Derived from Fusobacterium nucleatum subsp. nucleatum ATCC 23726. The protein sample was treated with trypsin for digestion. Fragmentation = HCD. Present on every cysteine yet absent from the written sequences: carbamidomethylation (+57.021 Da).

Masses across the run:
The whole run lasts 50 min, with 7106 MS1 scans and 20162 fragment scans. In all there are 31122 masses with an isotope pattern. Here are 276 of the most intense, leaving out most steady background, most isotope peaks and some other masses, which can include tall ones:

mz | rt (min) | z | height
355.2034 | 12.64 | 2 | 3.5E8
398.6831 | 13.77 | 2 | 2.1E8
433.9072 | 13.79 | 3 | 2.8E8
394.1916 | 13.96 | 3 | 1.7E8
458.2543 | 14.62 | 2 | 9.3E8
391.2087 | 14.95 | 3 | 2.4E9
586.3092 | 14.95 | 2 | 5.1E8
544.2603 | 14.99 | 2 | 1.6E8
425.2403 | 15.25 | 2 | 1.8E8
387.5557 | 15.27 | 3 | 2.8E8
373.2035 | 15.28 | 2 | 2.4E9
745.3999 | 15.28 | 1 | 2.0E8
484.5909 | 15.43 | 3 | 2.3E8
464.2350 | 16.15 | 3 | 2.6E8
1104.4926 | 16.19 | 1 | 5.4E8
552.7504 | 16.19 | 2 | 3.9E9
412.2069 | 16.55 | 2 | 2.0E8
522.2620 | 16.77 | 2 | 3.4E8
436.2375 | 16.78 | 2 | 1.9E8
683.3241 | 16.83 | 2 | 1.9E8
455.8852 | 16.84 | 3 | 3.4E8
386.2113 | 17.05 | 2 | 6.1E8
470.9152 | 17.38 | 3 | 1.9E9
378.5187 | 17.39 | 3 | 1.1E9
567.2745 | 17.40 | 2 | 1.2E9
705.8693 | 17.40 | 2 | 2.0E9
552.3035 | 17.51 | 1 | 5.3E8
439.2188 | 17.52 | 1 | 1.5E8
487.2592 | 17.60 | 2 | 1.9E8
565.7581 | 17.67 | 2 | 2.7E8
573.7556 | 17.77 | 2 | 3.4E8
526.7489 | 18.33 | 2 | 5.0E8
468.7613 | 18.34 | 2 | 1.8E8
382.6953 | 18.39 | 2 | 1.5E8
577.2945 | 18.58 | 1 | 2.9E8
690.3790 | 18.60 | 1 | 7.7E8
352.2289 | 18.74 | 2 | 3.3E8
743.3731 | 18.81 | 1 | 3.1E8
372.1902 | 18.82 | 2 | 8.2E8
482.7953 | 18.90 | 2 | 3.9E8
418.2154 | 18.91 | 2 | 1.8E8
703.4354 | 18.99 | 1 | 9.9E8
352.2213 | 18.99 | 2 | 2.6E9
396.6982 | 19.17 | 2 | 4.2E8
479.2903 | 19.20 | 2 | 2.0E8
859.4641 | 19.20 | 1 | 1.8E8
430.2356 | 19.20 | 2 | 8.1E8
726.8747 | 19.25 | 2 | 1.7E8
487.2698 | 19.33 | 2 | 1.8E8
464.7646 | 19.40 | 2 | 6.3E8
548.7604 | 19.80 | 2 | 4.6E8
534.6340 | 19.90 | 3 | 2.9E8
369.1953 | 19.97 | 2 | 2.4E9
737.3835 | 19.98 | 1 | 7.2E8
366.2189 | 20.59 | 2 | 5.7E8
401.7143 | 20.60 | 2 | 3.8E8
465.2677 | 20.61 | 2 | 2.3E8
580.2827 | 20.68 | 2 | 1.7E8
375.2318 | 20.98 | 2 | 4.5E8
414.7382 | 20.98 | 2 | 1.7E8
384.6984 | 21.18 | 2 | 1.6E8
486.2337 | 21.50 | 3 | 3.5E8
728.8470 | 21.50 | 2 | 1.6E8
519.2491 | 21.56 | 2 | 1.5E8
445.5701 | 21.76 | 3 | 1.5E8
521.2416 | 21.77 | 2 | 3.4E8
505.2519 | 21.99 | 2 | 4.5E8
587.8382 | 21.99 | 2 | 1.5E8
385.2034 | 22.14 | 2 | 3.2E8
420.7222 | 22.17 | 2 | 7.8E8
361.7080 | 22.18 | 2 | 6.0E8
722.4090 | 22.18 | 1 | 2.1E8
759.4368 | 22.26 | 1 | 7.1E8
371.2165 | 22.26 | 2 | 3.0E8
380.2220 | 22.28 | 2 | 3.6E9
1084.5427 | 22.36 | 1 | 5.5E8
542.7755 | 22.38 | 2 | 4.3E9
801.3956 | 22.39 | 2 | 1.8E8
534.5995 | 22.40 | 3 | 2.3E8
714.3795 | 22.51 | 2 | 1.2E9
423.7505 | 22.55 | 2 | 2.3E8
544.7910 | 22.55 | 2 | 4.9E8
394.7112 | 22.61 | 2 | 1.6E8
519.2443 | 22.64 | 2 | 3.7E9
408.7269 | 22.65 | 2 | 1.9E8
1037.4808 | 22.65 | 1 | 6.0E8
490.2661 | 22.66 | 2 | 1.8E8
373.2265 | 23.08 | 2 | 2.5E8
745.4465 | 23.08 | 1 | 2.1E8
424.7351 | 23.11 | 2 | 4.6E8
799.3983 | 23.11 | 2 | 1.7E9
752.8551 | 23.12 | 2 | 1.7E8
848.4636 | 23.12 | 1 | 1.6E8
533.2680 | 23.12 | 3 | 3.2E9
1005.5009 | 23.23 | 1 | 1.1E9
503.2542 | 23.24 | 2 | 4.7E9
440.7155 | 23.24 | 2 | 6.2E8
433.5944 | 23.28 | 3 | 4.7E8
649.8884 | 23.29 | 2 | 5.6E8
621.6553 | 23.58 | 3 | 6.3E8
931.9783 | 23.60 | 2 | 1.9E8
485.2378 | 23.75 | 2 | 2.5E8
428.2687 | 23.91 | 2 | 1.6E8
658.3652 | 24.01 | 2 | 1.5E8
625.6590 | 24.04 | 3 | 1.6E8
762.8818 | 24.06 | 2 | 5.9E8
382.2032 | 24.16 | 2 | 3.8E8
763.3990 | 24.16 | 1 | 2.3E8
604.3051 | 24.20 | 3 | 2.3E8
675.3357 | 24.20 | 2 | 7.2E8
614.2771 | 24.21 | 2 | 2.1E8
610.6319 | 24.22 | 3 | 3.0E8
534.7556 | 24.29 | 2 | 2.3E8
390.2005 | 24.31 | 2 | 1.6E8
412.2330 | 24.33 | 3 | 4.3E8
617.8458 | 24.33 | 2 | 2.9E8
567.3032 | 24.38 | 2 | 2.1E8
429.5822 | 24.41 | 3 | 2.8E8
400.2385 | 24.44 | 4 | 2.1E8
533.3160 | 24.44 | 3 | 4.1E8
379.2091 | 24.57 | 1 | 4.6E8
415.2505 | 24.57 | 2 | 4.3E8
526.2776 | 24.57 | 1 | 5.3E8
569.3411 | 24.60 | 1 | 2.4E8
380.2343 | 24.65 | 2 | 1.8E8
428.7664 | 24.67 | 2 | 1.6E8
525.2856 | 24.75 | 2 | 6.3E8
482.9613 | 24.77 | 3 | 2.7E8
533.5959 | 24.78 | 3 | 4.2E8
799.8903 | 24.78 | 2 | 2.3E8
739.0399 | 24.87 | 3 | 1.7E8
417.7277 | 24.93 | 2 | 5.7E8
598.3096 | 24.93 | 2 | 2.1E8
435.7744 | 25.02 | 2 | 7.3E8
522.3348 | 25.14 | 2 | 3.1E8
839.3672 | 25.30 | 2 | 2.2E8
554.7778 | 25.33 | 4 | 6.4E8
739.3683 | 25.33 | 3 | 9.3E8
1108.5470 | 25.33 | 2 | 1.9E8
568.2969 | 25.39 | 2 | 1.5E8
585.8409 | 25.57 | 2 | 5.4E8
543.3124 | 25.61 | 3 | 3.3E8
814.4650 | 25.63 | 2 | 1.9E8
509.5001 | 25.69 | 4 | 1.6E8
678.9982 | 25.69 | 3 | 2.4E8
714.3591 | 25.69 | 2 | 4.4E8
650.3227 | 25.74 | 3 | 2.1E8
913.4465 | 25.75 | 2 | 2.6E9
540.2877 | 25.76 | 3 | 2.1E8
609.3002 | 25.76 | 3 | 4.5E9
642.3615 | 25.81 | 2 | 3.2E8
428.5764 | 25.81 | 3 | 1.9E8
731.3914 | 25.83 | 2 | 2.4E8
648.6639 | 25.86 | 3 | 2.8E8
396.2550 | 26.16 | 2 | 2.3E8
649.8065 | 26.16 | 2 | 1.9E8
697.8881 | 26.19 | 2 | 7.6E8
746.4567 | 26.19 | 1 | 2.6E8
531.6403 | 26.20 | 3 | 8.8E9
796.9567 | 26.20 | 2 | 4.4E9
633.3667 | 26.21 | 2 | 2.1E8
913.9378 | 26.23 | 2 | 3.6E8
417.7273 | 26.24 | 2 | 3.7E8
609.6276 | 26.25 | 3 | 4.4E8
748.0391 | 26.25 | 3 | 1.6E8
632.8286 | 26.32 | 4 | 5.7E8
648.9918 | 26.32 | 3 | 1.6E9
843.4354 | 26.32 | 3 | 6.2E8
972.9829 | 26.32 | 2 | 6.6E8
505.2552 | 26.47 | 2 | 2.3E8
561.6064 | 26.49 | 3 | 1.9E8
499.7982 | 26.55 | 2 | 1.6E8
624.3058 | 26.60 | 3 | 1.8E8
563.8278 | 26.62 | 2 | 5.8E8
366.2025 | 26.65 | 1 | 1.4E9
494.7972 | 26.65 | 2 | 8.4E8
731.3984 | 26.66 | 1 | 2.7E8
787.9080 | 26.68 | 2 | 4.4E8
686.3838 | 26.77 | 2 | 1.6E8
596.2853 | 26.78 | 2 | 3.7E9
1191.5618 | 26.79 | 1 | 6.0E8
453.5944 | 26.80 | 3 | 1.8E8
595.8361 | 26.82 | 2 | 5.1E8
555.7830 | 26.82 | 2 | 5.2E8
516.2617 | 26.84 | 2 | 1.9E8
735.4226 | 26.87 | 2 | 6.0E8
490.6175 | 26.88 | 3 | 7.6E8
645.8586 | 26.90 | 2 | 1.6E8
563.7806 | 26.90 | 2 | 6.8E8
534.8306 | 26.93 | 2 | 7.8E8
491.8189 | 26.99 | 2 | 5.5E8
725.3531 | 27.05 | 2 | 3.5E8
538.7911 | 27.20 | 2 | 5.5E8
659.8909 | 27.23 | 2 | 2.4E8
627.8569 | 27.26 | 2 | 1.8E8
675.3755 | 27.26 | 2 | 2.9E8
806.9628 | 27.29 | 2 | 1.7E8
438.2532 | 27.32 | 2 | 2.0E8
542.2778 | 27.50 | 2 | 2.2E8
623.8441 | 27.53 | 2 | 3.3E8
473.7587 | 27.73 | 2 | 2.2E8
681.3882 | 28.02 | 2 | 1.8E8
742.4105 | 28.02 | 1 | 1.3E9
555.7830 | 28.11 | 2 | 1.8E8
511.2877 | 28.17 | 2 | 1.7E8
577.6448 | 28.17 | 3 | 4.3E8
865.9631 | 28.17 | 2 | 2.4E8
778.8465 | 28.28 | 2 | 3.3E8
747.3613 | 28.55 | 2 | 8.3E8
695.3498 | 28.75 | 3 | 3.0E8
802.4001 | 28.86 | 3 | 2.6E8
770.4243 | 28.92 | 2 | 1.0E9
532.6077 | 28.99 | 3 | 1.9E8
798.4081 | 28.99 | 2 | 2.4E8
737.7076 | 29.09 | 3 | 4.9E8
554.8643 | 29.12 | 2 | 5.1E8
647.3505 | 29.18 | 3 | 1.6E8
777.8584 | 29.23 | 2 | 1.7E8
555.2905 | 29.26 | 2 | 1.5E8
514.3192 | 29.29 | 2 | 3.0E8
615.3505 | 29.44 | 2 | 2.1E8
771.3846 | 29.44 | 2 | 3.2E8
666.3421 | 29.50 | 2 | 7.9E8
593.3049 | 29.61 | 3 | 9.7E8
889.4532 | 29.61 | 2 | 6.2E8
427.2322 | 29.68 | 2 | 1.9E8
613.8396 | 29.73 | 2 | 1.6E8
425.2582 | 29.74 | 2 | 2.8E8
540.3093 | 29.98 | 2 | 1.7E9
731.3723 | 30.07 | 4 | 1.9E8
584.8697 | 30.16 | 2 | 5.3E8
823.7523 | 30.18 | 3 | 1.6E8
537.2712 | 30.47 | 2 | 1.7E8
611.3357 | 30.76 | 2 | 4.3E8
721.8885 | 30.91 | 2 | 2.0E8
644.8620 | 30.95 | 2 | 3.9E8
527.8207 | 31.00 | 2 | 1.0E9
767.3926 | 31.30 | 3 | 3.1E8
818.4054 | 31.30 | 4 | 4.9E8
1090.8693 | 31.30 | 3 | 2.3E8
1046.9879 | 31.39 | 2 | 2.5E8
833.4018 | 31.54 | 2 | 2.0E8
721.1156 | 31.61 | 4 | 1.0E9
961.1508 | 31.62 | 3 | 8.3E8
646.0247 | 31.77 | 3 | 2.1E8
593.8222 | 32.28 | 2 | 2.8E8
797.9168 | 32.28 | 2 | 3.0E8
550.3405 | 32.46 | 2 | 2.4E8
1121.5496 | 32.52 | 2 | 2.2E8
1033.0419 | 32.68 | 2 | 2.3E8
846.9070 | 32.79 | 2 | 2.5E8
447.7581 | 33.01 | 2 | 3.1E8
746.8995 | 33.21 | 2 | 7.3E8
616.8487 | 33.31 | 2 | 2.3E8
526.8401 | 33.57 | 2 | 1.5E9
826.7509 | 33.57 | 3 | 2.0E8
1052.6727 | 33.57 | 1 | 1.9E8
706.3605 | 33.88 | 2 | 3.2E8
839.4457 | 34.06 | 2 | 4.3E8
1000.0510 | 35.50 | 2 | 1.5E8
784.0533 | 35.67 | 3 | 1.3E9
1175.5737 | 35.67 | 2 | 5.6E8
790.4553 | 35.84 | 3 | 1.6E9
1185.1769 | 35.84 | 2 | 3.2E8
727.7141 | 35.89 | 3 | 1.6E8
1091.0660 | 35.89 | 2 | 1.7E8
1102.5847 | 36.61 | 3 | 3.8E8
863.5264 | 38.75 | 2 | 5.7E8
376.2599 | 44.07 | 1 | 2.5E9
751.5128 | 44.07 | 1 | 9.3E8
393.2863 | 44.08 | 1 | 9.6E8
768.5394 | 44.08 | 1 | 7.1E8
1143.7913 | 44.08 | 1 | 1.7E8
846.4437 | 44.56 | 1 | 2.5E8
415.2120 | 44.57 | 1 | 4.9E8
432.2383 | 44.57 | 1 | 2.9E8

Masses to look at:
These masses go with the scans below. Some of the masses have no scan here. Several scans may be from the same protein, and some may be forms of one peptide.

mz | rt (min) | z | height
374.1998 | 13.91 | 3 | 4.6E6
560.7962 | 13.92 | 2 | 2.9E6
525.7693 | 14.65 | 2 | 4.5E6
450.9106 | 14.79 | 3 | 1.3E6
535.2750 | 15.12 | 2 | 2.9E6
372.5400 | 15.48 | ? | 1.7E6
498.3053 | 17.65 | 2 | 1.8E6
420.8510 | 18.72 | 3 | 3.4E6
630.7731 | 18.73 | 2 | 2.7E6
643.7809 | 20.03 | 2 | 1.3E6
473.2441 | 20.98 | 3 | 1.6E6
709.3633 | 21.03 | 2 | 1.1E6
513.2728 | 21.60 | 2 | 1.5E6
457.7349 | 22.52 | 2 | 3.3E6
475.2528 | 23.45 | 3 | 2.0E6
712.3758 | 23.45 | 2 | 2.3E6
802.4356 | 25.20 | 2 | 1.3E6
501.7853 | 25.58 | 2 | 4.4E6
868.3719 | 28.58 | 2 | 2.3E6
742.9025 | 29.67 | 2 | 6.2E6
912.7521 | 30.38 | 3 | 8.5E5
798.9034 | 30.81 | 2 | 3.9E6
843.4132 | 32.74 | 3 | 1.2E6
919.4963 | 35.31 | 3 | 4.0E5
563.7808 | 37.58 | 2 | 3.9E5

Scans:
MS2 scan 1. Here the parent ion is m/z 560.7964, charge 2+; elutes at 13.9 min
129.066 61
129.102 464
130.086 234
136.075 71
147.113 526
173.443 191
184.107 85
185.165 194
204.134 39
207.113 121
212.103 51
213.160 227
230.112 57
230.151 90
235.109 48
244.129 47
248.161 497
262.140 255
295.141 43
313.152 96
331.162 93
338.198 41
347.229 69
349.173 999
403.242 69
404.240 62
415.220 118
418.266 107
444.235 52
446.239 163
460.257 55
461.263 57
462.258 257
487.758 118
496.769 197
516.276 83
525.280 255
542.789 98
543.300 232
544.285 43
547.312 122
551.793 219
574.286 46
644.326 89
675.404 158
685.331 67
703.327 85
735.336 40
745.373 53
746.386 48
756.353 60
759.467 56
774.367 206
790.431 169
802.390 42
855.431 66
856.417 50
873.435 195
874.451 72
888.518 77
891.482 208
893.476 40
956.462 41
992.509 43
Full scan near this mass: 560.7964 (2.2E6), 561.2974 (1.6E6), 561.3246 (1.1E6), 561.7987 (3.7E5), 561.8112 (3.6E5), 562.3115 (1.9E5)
Peptide candidates: {"AGTTDKEAVTK": 0.99}
Fragment assignments:
129.07 → b2
129.10 → y1-H2O
130.09 → y1-NH3
147.11 → y1
212.10 → b3-H2O
230.11 → b3
230.15 → y2-H2O
244.13 → DK internal
248.16 → y2
313.15 → b4-H2O
331.16 → b4
347.23 → y3
418.27 → y4
446.24 → y8++
487.76 → y9-H2O++
496.77 → y9++
516.28 → y10-H2O++
525.28 → y10++
547.31 → y5
551.79 → p-H2O++
574.29 → b6
675.40 → y6
703.33 → b7
756.35 → b8-H2O
774.37 → b8
790.43 → y7
855.43 → b9-H2O
856.42 → b9-NH3
873.44 → b9
874.45 → y8-NH3
891.48 → y8
956.46 → b10-H2O

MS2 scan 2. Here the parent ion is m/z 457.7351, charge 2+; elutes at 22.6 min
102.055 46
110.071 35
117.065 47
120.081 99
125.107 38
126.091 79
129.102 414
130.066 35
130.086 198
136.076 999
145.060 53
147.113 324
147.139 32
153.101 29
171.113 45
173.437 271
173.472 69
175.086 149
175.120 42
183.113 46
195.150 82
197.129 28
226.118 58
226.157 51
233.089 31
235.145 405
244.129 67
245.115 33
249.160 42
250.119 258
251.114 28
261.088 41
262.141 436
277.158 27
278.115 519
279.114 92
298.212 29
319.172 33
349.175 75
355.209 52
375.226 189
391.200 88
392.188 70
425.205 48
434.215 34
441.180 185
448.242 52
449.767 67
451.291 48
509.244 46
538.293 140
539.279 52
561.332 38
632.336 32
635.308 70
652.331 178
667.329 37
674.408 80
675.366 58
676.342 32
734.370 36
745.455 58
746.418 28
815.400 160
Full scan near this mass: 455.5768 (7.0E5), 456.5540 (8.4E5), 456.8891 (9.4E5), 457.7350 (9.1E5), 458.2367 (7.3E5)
Peptide candidates: {"VYNYIDK": 0.95}
Fragment assignments:
129.10 → y1-H2O
130.09 → y1-NH3
136.08 → Imm-Y
147.11 → y1
235.15 → a2
244.13 → y2-H2O
245.12 → y2-NH3
249.16 → YI-CO internal
250.12 → YN-CO internal
262.14 → y2
277.16 → YI internal
278.12 → YN internal
375.23 → y3
391.20 → NYI internal
441.18 → YNY internal
538.29 → y4
635.31 → b5-H2O
652.33 → y5
815.40 → y6

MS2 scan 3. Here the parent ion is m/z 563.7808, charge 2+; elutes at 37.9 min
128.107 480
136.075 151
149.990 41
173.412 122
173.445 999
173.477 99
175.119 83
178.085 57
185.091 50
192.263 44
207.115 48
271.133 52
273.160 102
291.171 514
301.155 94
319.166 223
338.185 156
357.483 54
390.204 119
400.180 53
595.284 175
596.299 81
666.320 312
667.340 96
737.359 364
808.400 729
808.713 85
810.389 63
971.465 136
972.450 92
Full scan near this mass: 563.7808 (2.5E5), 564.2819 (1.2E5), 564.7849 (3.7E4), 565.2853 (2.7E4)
Peptide candidates: no reliable match

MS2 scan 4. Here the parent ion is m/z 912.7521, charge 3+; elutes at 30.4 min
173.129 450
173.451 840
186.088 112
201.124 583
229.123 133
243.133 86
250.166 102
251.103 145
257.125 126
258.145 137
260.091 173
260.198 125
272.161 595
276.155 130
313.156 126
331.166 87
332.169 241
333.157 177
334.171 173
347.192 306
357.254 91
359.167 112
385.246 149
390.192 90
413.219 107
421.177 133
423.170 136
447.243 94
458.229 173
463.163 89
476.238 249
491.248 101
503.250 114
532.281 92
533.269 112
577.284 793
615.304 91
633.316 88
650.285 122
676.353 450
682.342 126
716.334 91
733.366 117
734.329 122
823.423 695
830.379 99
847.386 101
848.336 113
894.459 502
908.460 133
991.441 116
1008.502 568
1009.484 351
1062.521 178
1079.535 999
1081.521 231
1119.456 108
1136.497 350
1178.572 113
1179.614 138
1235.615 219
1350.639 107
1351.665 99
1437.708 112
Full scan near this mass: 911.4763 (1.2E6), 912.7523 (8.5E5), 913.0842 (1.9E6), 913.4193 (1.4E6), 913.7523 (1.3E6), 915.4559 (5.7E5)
Peptide candidates: {"TVAIM(+15.99)SNNSSDYSDGVANAFVTEAEK": 0.99}
Fragment assignments:
173.13 → a2
186.09 → AN internal
201.12 → b2
251.10 → YS internal
257.13 → ANA internal
258.15 → y2-H2O
260.09 → SDG internal
272.16 → b3
276.16 → y2
333.16 → NAF internal
347.19 → y3
385.25 → b4
458.23 → y4-H2O
463.16 → M(+15.99)SNN internal
476.24 → y4
532.28 → b5
577.28 → y5
676.35 → y6
716.33 → b7-NH3
733.37 → b7
823.42 → y7
830.38 → b8-NH3
894.46 → y8
1008.50 → y9
1062.52 → y10-NH3
1079.54 → y10
1119.46 → b11-NH3
1136.50 → b11
1235.62 → y12
1350.64 → y13
1437.71 → y14

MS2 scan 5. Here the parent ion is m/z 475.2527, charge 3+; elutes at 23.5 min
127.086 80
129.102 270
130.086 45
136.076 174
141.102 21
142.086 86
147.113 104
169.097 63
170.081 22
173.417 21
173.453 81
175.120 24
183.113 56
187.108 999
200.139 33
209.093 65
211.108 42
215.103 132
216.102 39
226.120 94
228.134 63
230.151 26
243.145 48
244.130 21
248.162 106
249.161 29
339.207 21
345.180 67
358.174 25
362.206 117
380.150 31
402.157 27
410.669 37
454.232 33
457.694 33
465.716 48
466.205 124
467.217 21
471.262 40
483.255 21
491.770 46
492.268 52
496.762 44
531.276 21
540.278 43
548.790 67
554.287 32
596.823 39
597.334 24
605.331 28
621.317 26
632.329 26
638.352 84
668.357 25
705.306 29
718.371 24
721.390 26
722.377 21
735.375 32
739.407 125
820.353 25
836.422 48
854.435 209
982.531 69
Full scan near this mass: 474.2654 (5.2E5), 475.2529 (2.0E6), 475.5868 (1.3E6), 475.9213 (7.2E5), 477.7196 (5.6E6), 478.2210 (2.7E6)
Peptide candidates: {"DVLNKDTYLNTK": 0.99}
Fragment assignments:
129.10 → y1-H2O
130.09 → y1-NH3
136.08 → Imm-Y
147.11 → y1
187.11 → a2
200.14 → LN-CO internal
215.10 → b2
216.10 → NT internal
228.13 → LN internal
230.15 → y2-H2O
243.15 → NK internal
244.13 → KD internal
248.16 → y2
345.18 → y3-NH3
358.17 → NKD internal
362.21 → y3
380.15 → DTY internal
471.26 → LNKD internal
483.26 → y8-NH3++
491.77 → y8++
492.27 → y8++ iso1
540.28 → y9-NH3++
548.79 → y9++
596.82 → y10-NH3++
605.33 → y10++
621.32 → y5-NH3
638.35 → y5
721.39 → y6-H2O
722.38 → y6-NH3
739.41 → y6
836.42 → y7-H2O
854.44 → y7
982.53 → y8

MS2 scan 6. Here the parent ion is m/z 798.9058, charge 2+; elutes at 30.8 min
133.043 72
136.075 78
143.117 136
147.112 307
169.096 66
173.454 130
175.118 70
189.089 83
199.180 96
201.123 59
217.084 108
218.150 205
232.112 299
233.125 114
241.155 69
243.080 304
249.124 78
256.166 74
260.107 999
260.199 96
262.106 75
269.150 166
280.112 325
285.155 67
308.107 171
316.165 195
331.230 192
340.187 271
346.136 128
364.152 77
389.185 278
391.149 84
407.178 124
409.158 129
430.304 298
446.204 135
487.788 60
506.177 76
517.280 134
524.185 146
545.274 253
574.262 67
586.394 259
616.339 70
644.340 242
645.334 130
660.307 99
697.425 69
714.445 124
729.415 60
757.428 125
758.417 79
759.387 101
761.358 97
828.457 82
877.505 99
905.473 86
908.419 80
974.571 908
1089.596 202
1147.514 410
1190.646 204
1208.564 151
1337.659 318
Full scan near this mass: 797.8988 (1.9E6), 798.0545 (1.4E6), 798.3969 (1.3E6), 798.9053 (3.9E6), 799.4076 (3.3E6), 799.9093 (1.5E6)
Peptide candidates: {"VCFTDPYQGVVLAK": 0.99}
Fragment assignments:
133.04 → Imm-C(cam)
136.08 → Imm-Y
147.11 → y1
189.09 → TD-CO internal
201.12 → y2-NH3
217.08 → TD internal
218.15 → y2
232.11 → a2
249.12 → FT internal
256.17 → GVV internal
260.11 → b2
280.11 → CF-CO internal
285.16 → QGV internal
308.11 → CF internal
331.23 → y3
364.15 → FTD internal
389.19 → PYQ internal
407.18 → b3
409.16 → CFT internal
430.30 → y4
446.20 → PYQG internal
487.79 → y9++
524.19 → CFTD internal
545.27 → PYQGV internal
586.39 → y6
644.34 → PYQGVV internal
697.43 → y7-NH3
714.45 → y7
974.57 → y9
1089.60 → y10
1190.65 → y11

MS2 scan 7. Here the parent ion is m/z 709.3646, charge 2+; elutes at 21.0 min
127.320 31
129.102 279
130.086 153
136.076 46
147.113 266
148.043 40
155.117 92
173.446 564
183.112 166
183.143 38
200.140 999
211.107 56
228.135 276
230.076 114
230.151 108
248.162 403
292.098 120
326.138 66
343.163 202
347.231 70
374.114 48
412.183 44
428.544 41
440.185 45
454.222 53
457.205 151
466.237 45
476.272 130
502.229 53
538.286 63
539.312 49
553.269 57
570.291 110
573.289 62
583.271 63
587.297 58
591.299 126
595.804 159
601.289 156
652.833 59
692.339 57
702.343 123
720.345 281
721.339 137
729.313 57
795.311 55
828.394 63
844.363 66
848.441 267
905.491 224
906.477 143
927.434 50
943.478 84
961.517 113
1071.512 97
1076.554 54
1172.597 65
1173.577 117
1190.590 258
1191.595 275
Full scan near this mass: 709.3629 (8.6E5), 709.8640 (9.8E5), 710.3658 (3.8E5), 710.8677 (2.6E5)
Peptide candidates: {"NIDNLKEDEVTK": 0.99}
Fragment assignments:
129.10 → y1-H2O
130.09 → y1-NH3
147.11 → y1
200.14 → a2
211.11 → b2-NH3
228.14 → b2
230.15 → y2-H2O
248.16 → y2
326.14 → b3-NH3
343.16 → b3
347.23 → y3
440.19 → b4-NH3
457.21 → b4
476.27 → y4
538.29 → y9++
553.27 → b5-NH3
570.29 → b5
573.29 → y5-H2O
587.30 → y10-NH3++
591.30 → y5
595.80 → y10++
702.34 → y6-H2O
720.35 → y6
848.44 → y7
961.52 → y8
1071.51 → b9
1172.60 → y10-H2O
1173.58 → y10-NH3
1190.59 → y10
1191.60 → y10 iso1

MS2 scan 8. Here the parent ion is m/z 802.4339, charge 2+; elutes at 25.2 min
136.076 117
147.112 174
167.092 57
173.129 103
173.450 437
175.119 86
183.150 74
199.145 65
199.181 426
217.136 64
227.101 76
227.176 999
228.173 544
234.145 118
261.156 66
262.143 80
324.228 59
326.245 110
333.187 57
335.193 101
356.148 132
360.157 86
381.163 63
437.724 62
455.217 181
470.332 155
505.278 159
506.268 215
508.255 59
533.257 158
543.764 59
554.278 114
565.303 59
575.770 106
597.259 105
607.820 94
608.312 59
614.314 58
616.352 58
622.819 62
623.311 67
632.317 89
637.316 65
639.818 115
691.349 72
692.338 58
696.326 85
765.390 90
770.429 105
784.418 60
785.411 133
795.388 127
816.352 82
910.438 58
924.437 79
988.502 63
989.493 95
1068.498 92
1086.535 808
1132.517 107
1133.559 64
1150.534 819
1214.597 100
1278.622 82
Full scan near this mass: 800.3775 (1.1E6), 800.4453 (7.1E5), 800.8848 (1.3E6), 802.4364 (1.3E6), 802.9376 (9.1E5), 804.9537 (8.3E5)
Peptide candidates: {"LLVKPEEVVM(+15.99)DTSK": 0.99}
Fragment assignments:
147.11 → y1
199.18 → a2
227.18 → b2
234.15 → y2
326.25 → b3
335.19 → y3
356.15 → PEE internal
455.22 → PEEV internal
533.26 → y5-CH4SO
575.77 → y10++
597.26 → y5
607.82 → y11-CH4SO++
639.82 → y11++
696.33 → y6
795.39 → y7
924.44 → y8
1086.54 → y10-CH4SO
1132.52 → y10-H2O
1150.53 → y10
1278.62 → y11

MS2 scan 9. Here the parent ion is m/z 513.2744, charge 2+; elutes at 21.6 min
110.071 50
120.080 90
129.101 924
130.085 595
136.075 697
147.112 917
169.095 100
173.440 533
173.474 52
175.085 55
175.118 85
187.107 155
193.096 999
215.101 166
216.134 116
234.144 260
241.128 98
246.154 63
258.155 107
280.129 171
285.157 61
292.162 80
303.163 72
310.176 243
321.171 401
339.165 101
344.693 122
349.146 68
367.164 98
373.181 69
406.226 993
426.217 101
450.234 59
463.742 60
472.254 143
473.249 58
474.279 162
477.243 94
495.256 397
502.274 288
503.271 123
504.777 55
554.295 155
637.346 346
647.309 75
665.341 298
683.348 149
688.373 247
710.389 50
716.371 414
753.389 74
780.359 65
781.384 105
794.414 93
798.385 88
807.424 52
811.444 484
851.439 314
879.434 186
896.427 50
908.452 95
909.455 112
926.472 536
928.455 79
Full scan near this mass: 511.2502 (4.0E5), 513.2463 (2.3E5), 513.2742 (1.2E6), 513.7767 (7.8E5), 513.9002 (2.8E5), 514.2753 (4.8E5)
Peptide candidates: {"VDTRPFYK": 0.99}
Fragment assignments:
120.08 → Imm-F
129.10 → y1-H2O
130.09 → y1-NH3
136.08 → Imm-Y
147.11 → y1
187.11 → a2
215.10 → b2
258.16 → TR internal
285.16 → b5++
310.18 → y2
373.18 → DTR internal
406.23 → y6++
463.74 → y7++
472.25 → b4
502.27 → TRPF internal
554.30 → y4
688.37 → a6
716.37 → b6
794.41 → y6-NH3
811.44 → y6
851.44 → a7
879.43 → b7
908.45 → y7-H2O
926.47 → y7

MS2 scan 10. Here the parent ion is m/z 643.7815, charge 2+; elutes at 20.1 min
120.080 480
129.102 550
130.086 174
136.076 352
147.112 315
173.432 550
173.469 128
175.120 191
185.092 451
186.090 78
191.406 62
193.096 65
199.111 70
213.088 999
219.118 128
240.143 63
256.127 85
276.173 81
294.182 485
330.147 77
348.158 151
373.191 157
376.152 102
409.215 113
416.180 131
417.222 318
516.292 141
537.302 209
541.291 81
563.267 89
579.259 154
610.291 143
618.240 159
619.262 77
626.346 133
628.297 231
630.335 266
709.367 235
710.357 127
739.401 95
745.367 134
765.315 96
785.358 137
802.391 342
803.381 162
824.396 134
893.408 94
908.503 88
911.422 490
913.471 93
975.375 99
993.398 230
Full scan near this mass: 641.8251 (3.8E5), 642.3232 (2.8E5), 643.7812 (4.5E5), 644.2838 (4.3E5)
Peptide candidates: {"(+26.02)-EGYSDGDKDFK": 0.80}
Fragment assignments:
120.08 → Imm-F
129.10 → y1-H2O
130.09 → y1-NH3
136.08 → Imm-Y
147.11 → y1
185.09 → a2
213.09 → b2
276.17 → y2-H2O
294.18 → y2
348.16 → a3
376.15 → b3
409.22 → y3
416.18 → DGDK internal
537.30 → y4
893.41 → y8-H2O
911.42 → y8
975.38 → b9-H2O
993.40 → b9

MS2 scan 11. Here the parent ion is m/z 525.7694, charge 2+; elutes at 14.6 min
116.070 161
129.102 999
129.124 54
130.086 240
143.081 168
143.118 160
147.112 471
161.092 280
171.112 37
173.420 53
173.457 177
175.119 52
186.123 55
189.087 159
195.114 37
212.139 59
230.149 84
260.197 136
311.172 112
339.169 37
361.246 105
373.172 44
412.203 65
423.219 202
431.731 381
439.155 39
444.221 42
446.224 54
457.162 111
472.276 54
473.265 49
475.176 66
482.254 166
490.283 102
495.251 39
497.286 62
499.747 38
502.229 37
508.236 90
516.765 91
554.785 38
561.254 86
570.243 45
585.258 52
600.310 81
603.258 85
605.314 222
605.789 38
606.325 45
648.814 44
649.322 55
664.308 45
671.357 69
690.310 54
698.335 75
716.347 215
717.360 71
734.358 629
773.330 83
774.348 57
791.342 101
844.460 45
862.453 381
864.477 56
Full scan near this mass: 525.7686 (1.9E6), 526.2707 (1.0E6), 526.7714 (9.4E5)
Peptide candidates: {"STKEDETIK": 0.99}
Fragment assignments:
129.10 → y1-H2O
130.09 → y1-NH3
147.11 → y1
161.09 → a2
189.09 → b2
212.14 → TK-H2O internal
230.15 → TK internal
260.20 → y2
361.25 → y3
373.17 → KED internal
423.22 → y7-NH3++
431.73 → y7++
446.22 → b4
472.28 → y4-H2O
473.27 → y4-NH3
482.25 → y8++
490.28 → y4
516.77 → p-H2O++
561.25 → b5
605.31 → y5
716.35 → y6-H2O
734.36 → y6
773.33 → b7-H2O
791.34 → b7
862.45 → y7

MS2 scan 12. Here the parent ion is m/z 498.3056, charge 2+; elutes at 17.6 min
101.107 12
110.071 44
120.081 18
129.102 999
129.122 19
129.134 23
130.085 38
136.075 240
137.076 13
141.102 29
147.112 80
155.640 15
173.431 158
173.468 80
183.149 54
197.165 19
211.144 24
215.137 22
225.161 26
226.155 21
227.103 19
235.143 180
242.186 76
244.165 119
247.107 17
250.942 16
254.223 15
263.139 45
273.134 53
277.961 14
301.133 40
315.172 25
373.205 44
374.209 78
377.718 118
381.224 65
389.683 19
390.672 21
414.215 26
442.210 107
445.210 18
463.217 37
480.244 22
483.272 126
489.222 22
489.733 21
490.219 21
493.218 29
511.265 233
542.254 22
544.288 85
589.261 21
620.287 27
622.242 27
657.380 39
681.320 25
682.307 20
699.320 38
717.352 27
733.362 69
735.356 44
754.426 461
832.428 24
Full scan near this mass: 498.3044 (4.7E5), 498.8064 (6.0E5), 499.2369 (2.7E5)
Peptide candidates: {"LKPIYHPK": 0.95}
Fragment assignments:
101.11 → Imm-K
110.07 → Imm-H
129.10 → y1-H2O
130.09 → y1-NH3
136.08 → Imm-Y
147.11 → y1
225.16 → b2-NH3
226.16 → y2-H2O
242.19 → b2
244.17 → y2
374.21 → PIY internal
377.72 → y6++
381.22 → y3
414.22 → IYH internal
511.27 → PIYH internal
544.29 → y4
657.38 → y5
754.43 → y6

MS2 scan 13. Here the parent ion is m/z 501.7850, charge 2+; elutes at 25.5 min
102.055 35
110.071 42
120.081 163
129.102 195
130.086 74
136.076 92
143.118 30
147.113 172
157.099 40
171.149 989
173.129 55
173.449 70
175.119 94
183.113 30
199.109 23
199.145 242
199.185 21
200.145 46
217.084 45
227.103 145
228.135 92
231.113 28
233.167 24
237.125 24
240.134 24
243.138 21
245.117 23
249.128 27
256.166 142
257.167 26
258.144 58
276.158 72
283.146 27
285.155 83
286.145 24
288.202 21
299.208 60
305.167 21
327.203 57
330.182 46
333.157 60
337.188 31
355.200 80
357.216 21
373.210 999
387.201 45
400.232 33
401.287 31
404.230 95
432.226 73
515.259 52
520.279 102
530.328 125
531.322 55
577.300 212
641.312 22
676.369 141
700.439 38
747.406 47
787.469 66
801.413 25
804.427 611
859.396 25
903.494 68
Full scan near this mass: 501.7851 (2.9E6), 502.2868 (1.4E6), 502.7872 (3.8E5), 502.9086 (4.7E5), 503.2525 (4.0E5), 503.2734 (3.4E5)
Peptide candidates: {"VVGAVGFPEK": 0.99}
Fragment assignments:
102.06 → Imm-E
120.08 → Imm-F
129.10 → y1-H2O
130.09 → y1-NH3
147.11 → y1
157.10 → VG internal
171.15 → a2
199.11 → PE-CO internal
199.15 → b2
227.10 → PE internal
228.14 → VGA internal
256.17 → b3
258.14 → y2-H2O
276.16 → y2
285.16 → GAVG internal
299.21 → a4
327.20 → b4
355.20 → y3-H2O
373.21 → y3
520.28 → y4
577.30 → y5
676.37 → y6
747.41 → y7
804.43 → y8
903.49 → y9

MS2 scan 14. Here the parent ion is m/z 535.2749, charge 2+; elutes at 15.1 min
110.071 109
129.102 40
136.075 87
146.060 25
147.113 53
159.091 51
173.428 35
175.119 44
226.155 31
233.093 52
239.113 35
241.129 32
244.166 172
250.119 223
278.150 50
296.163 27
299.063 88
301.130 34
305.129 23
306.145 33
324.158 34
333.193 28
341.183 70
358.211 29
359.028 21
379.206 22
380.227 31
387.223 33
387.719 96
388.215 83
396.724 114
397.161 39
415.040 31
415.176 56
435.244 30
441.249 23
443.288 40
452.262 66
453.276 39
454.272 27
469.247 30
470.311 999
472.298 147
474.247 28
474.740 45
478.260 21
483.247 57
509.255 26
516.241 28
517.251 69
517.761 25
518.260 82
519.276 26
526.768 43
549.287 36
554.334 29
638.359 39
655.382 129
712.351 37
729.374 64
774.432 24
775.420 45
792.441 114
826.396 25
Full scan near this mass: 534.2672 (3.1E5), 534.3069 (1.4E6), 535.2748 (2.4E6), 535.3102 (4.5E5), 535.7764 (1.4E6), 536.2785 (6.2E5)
Peptide candidates: {"(+26.02)-DEIVEVDPK": 0.30}
Fragment assignments:
129.10 → y1-H2O
147.11 → y1
226.16 → y2-H2O
244.17 → y2
341.18 → y3-H2O
483.25 → b4
526.77 → p-NH3++
826.40 → b7

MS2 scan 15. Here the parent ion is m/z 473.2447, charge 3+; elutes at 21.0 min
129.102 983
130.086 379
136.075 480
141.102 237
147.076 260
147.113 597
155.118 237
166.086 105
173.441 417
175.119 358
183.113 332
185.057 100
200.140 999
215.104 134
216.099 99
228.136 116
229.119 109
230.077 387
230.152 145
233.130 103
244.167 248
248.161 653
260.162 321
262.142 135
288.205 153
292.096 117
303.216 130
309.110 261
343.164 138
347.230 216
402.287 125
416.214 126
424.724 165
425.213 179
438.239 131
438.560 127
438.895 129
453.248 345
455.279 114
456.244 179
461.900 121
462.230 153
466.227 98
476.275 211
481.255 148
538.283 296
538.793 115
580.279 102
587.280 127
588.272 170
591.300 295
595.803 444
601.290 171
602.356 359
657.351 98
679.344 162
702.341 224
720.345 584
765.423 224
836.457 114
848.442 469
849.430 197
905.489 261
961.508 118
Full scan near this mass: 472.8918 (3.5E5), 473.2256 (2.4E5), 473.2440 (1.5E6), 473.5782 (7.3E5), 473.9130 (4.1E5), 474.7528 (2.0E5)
The same neutral mass as scan 7, at another charge and at about the same time. Recurring here: scan 7's y3, y4, y5, y6, y7, y8, y9++ and y10++.
Peptide candidates: {"NIDNLKEDEVTK": 0.99}
Fragment assignments:
129.10 → y1-H2O
130.09 → y1-NH3
147.11 → y1
200.14 → a2
228.14 → b2
229.12 → ID internal
230.08 → DN internal
230.15 → y2-H2O
248.16 → y2
343.16 → b3
347.23 → y3
416.21 → y7-NH3++
424.72 → y7++
456.24 → IDNL internal
476.28 → y4
538.28 → y9++
587.28 → y10-NH3++
591.30 → y5
595.80 → y10++
702.34 → y6-H2O
720.35 → y6
848.44 → y7
961.51 → y8

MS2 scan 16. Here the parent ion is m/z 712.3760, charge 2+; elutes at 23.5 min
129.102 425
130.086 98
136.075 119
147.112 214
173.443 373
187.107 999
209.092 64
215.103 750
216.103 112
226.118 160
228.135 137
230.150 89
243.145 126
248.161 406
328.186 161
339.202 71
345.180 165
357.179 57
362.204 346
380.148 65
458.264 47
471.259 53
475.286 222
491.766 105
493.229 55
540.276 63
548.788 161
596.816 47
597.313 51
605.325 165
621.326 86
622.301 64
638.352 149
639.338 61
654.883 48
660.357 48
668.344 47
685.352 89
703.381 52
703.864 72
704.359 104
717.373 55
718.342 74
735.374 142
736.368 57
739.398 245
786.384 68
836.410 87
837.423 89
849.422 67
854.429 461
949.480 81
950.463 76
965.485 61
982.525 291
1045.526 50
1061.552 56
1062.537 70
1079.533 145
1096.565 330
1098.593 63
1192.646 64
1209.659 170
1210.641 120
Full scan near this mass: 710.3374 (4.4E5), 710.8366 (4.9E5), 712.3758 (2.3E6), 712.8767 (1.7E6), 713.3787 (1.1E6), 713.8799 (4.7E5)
The same neutral mass as scan 5, in a different charge state and at about the same time. The peaks in common include that scan's y3, y5, y6, y7, y8, y8++, y9++ and y10++.
Peptide candidates: {"DVLNKDTYLNTK": 0.99}
Fragment assignments:
129.10 → y1-H2O
130.09 → y1-NH3
136.08 → Imm-Y
147.11 → y1
187.11 → a2
215.10 → b2
228.14 → LN internal
230.15 → y2-H2O
243.15 → NK internal
248.16 → y2
328.19 → b3
345.18 → y3-NH3
362.20 → y3
380.15 → DTY internal
458.26 → y4-NH3
471.26 → LNKD internal
475.29 → y4
491.77 → y8++
493.23 → DTYL internal
540.28 → y9-NH3++
548.79 → y9++
596.82 → y10-NH3++
597.31 → y10-NH3++ iso1
605.33 → y10++
621.33 → y5-NH3
638.35 → y5
685.35 → b6
703.38 → p-H2O++
703.86 → p-NH3++
739.40 → y6
786.38 → b7
836.41 → y7-H2O
854.43 → y7
949.48 → b8
965.49 → y8-NH3
982.53 → y8
1045.53 → b9-NH3
1062.54 → b9
1079.53 → y9-NH3
1096.57 → y9
1209.66 → y10

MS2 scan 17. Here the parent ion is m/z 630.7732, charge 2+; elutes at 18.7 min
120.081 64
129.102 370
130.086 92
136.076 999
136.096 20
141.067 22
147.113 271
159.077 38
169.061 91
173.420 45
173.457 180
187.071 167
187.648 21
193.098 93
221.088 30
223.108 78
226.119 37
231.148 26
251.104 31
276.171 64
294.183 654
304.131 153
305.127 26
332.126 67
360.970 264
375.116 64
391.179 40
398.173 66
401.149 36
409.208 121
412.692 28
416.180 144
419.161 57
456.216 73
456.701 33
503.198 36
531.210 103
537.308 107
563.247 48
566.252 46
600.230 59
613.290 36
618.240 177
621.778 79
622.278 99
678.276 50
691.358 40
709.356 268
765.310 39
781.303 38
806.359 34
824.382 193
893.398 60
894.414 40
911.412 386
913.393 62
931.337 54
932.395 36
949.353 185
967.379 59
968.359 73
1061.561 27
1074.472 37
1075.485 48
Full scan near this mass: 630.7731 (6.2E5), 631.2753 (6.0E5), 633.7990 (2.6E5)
Peptide candidates: {"EGYSDGDKDFK": 0.99}
Fragment assignments:
120.08 → Imm-F
129.10 → y1-H2O
130.09 → y1-NH3
136.08 → Imm-Y
147.11 → y1
159.08 → a2
169.06 → b2-H2O
187.07 → b2
223.11 → YS-CO internal
251.10 → YS internal
276.17 → y2-H2O
294.18 → y2
332.13 → b3-H2O
375.12 → SDGD internal
409.21 → y3
412.69 → y7++
416.18 → DGDK internal
419.16 → b4-H2O
456.22 → y8++
537.31 → y4
566.25 → y10++
621.78 → p-H2O++
622.28 → p-H2O++ iso1
709.36 → y6
806.36 → y7-H2O
824.38 → y7
893.40 → y8-H2O
911.41 → y8
949.35 → b9-H2O
967.38 → b9
1074.47 → y9

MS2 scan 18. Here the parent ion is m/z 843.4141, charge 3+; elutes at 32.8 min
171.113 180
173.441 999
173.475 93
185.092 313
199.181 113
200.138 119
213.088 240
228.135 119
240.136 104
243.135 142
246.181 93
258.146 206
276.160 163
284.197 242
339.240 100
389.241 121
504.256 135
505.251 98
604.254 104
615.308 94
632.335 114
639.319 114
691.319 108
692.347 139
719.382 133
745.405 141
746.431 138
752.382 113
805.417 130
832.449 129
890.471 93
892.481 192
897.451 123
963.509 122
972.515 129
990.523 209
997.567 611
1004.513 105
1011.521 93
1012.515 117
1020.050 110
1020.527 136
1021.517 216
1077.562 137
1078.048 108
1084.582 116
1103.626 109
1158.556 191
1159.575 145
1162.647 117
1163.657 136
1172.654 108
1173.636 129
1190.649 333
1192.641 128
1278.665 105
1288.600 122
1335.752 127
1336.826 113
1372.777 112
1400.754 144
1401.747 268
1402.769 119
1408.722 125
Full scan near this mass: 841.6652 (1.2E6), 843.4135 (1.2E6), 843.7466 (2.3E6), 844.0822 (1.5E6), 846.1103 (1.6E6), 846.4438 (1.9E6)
Peptide candidates: {"DPYNNIEFKEEKEFLQDLEK": 0.90}
Fragment assignments:
185.09 → a2
213.09 → b2
258.15 → y2-H2O
276.16 → y2
389.24 → y3
615.31 → y5-NH3
632.34 → y5
745.41 → y6
892.48 → y7
897.45 → y14-H2O++
1004.51 → y8-NH3
1011.52 → y16-NH3++
1021.52 → y8
1158.56 → y18++
1278.67 → y10

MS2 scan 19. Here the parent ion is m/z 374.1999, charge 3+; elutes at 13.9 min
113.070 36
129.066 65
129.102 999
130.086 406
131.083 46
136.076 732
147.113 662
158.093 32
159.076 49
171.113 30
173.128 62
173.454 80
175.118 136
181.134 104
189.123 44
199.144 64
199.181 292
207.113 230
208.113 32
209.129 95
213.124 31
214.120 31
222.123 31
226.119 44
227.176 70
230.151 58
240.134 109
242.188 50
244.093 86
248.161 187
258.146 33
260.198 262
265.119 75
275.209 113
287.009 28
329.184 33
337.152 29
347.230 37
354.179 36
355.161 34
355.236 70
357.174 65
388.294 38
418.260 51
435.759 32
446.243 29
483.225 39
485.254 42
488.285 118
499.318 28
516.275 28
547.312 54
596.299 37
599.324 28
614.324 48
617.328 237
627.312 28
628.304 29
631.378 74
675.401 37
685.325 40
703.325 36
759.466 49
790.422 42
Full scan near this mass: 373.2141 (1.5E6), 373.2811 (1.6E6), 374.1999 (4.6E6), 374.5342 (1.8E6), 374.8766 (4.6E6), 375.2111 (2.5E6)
Same neutral mass as scan 1, in a different charge state and at about the same time. The peaks in common include scan 1's y1, y2, y3, y4, y5, y6, y7 and y8++.
Peptide candidates: {"AGTTDKEAVTK": 0.99}
Fragment assignments:
129.07 → b2
129.10 → y1-H2O
130.09 → y1-NH3
147.11 → y1
230.15 → y2-H2O
248.16 → y2
329.18 → KEA internal
347.23 → y3
418.26 → y4
446.24 → y8++
516.28 → y10-H2O++
547.31 → y5
675.40 → y6
685.33 → b7-H2O
703.33 → b7
790.42 → y7

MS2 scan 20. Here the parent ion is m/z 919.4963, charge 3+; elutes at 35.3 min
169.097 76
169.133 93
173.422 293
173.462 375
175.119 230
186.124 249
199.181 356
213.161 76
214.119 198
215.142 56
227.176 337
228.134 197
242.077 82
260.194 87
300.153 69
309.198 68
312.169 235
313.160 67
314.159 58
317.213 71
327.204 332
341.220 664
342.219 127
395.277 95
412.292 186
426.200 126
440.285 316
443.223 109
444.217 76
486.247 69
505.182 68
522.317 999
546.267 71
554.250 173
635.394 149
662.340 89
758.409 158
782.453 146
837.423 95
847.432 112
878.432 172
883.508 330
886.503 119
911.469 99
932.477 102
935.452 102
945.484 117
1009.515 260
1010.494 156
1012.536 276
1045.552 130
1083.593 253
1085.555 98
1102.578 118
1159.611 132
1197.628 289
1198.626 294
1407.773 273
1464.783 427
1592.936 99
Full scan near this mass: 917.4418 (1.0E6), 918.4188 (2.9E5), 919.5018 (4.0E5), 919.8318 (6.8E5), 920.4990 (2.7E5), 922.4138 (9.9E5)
Peptide candidates: {"ILNVLGEPVDNQGPLNAETFLPIHR": 0.50, "ILNVLGEPVDNQGPINAETFLPIHR": 0.50}
Fragment assignments for the first candidate:
175.12 → y1
186.12 → NV-CO internal
199.18 → a2
213.16 → VL internal
214.12 → NV internal
227.18 → b2
228.13 → LN internal
300.15 → LGE internal
327.20 → LNV internal
341.22 → b3
412.29 → a4
426.20 → PVDN internal
440.29 → b4
522.32 → y4
635.39 → y5
782.45 → y6
883.51 → y7
911.47 → y16++
1009.52 → y18++
1083.59 → y9
1102.58 → y20++
1197.63 → y10
1198.63 → y10 iso1
1407.77 → y12
1464.78 → y13

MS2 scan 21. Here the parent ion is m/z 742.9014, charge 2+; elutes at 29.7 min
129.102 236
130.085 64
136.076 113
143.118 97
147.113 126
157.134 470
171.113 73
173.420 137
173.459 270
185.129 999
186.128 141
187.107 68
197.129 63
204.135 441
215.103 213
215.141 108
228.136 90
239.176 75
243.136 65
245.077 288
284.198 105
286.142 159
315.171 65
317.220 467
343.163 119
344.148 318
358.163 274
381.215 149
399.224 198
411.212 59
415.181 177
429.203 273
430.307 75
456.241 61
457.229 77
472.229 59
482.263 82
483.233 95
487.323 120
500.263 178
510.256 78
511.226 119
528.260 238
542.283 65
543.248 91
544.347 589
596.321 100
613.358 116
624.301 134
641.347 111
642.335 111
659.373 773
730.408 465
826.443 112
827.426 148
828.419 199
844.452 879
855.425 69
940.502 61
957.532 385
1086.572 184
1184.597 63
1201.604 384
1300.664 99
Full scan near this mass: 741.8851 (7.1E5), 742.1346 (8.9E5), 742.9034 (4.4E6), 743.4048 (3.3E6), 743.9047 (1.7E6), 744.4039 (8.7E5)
Peptide candidates: {"LAVDEINAN(+0.98)GGILGK": 0.99}
Fragment assignments:
129.10 → y1-H2O
130.09 → y1-NH3
143.12 → AV-CO internal
147.11 → y1
157.13 → a2
171.11 → AV internal
185.13 → b2
187.11 → y2-NH3
204.14 → y2
215.10 → VD internal
228.14 → IN internal
245.08 → DE internal
284.20 → b3
286.14 → AVD internal
317.22 → y3
343.16 → N(+0.98)GGI internal
344.15 → VDE internal
358.16 → DEI internal
381.22 → b4-H2O
399.22 → b4
415.18 → AVDE internal
430.31 → y4
457.23 → VDEI internal
487.32 → y5
510.26 → b5-H2O
528.26 → b5
544.35 → y6
613.36 → a6
641.35 → b6
642.34 → y7-NH3
659.37 → y7
730.41 → y8
826.44 → b8
827.43 → y9-NH3
844.45 → y9
940.50 → y10-NH3
957.53 → y10
1086.57 → y11
1184.60 → y12-NH3
1201.60 → y12
1300.66 → y13

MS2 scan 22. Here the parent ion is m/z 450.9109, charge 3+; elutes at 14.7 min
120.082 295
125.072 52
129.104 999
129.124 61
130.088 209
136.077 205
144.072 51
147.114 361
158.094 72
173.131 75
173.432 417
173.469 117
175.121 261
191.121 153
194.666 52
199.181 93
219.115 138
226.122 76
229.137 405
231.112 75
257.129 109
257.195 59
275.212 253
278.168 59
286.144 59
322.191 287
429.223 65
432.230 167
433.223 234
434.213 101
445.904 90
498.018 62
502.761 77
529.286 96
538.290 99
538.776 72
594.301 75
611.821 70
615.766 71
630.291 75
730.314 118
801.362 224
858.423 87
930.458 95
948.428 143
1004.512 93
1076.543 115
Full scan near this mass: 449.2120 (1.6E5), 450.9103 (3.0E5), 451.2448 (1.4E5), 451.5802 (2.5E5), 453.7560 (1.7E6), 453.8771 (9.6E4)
Peptide candidates: unassigned

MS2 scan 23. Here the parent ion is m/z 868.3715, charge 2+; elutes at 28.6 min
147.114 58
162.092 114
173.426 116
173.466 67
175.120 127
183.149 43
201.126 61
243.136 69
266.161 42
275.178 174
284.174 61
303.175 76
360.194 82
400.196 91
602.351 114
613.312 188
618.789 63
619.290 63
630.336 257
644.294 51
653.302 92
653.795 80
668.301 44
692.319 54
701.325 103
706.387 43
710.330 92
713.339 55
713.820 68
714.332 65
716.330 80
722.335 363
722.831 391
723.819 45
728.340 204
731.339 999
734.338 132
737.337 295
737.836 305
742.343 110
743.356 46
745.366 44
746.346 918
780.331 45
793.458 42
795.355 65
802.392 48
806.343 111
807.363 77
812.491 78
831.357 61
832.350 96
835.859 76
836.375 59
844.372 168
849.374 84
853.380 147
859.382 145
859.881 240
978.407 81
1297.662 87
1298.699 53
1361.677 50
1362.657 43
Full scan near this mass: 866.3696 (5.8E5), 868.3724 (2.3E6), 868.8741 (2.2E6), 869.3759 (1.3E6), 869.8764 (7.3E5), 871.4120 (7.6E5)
Peptide candidates: unassigned

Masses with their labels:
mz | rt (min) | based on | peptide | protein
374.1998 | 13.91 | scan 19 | AGTTDKEAVTK | Receptor family ligand-binding protein (D5RB90)
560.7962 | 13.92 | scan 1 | AGTTDKEAVTK | Receptor family ligand-binding protein (D5RB90)
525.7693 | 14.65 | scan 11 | STKEDETIK | Receptor family ligand-binding protein (D5RB90)
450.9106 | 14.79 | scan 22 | not assigned | -
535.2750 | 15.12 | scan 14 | (+26.02)-DEIVEVDPK (only a guess) | atoE, if the peptide is right
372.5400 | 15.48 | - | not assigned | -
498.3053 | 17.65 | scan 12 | LKPIYHPK | Diguanylate phosphodiesterase (D5RF50)
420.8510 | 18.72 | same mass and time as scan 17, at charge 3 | EGYSDGDKDFK | Receptor family ligand-binding protein (D5RB90)
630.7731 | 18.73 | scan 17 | EGYSDGDKDFK | Receptor family ligand-binding protein (D5RB90)
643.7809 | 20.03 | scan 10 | (+26.02)-EGYSDGDKDFK (uncertain) | Receptor family ligand-binding protein (D5RB90), if the peptide is right
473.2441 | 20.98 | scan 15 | NIDNLKEDEVTK | accD
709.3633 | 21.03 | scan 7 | NIDNLKEDEVTK | accD
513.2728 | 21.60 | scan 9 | VDTRPFYK | Phophatidylinositol-4-phosphate 5-kinase (D5RBM5)
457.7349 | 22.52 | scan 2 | VYNYIDK | Phophatidylinositol-4-phosphate 5-kinase (D5RBM5)
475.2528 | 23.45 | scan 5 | DVLNKDTYLNTK | Phophatidylinositol-4-phosphate 5-kinase (D5RBM5)
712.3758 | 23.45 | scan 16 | DVLNKDTYLNTK | Phophatidylinositol-4-phosphate 5-kinase (D5RBM5)
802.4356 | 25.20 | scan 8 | LLVKPEEVVM(+15.99)DTSK | atoE
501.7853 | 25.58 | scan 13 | VVGAVGFPEK | Peptidase S8/S53 domain-containing protein (D5RB84)
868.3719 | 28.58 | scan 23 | not assigned | -
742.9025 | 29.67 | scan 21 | LAVDEINAN(+0.98)GGILGK | Receptor family ligand-binding protein (D5RB90)
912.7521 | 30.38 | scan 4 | TVAIM(+15.99)SNNSSDYSDGVANAFVTEAEK | Receptor family ligand-binding protein (D5RB90)
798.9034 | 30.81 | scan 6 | VCFTDPYQGVVLAK | Receptor family ligand-binding protein (D5RB90)
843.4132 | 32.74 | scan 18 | DPYNNIEFKEEKEFLQDLEK | Diguanylate phosphodiesterase (D5RF50)
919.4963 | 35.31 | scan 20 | ILNVLGEPVDNQGPLNAETFLPIHR (I or L uncertain) | atpD
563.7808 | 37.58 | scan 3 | not assigned | -

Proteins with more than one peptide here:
- Scans 1, 4, 6, 11, 17, 19 and 21: 6 peptides of Receptor family ligand-binding protein (HMPREF0397_0475, D5RB90). These scans cover residues 28-36, 60-74, 148-161, 171-196, 205-215 and 329-339 of its 383 residues. Scan 10 may belong here too.
- Scans 2, 5, 9 and 16: 3 peptides of Phophatidylinositol-4-phosphate 5-kinase (HMPREF0397_0610, D5RBM5). These scans cover residues 83-90, 101-107 and 186-197 of its 314 residues.
- Scans 12 and 18: 2 peptides of Diguanylate phosphodiesterase (HMPREF0397_1836, D5RF50). These scans cover residues 6-13 and 218-237 of its 360 residues.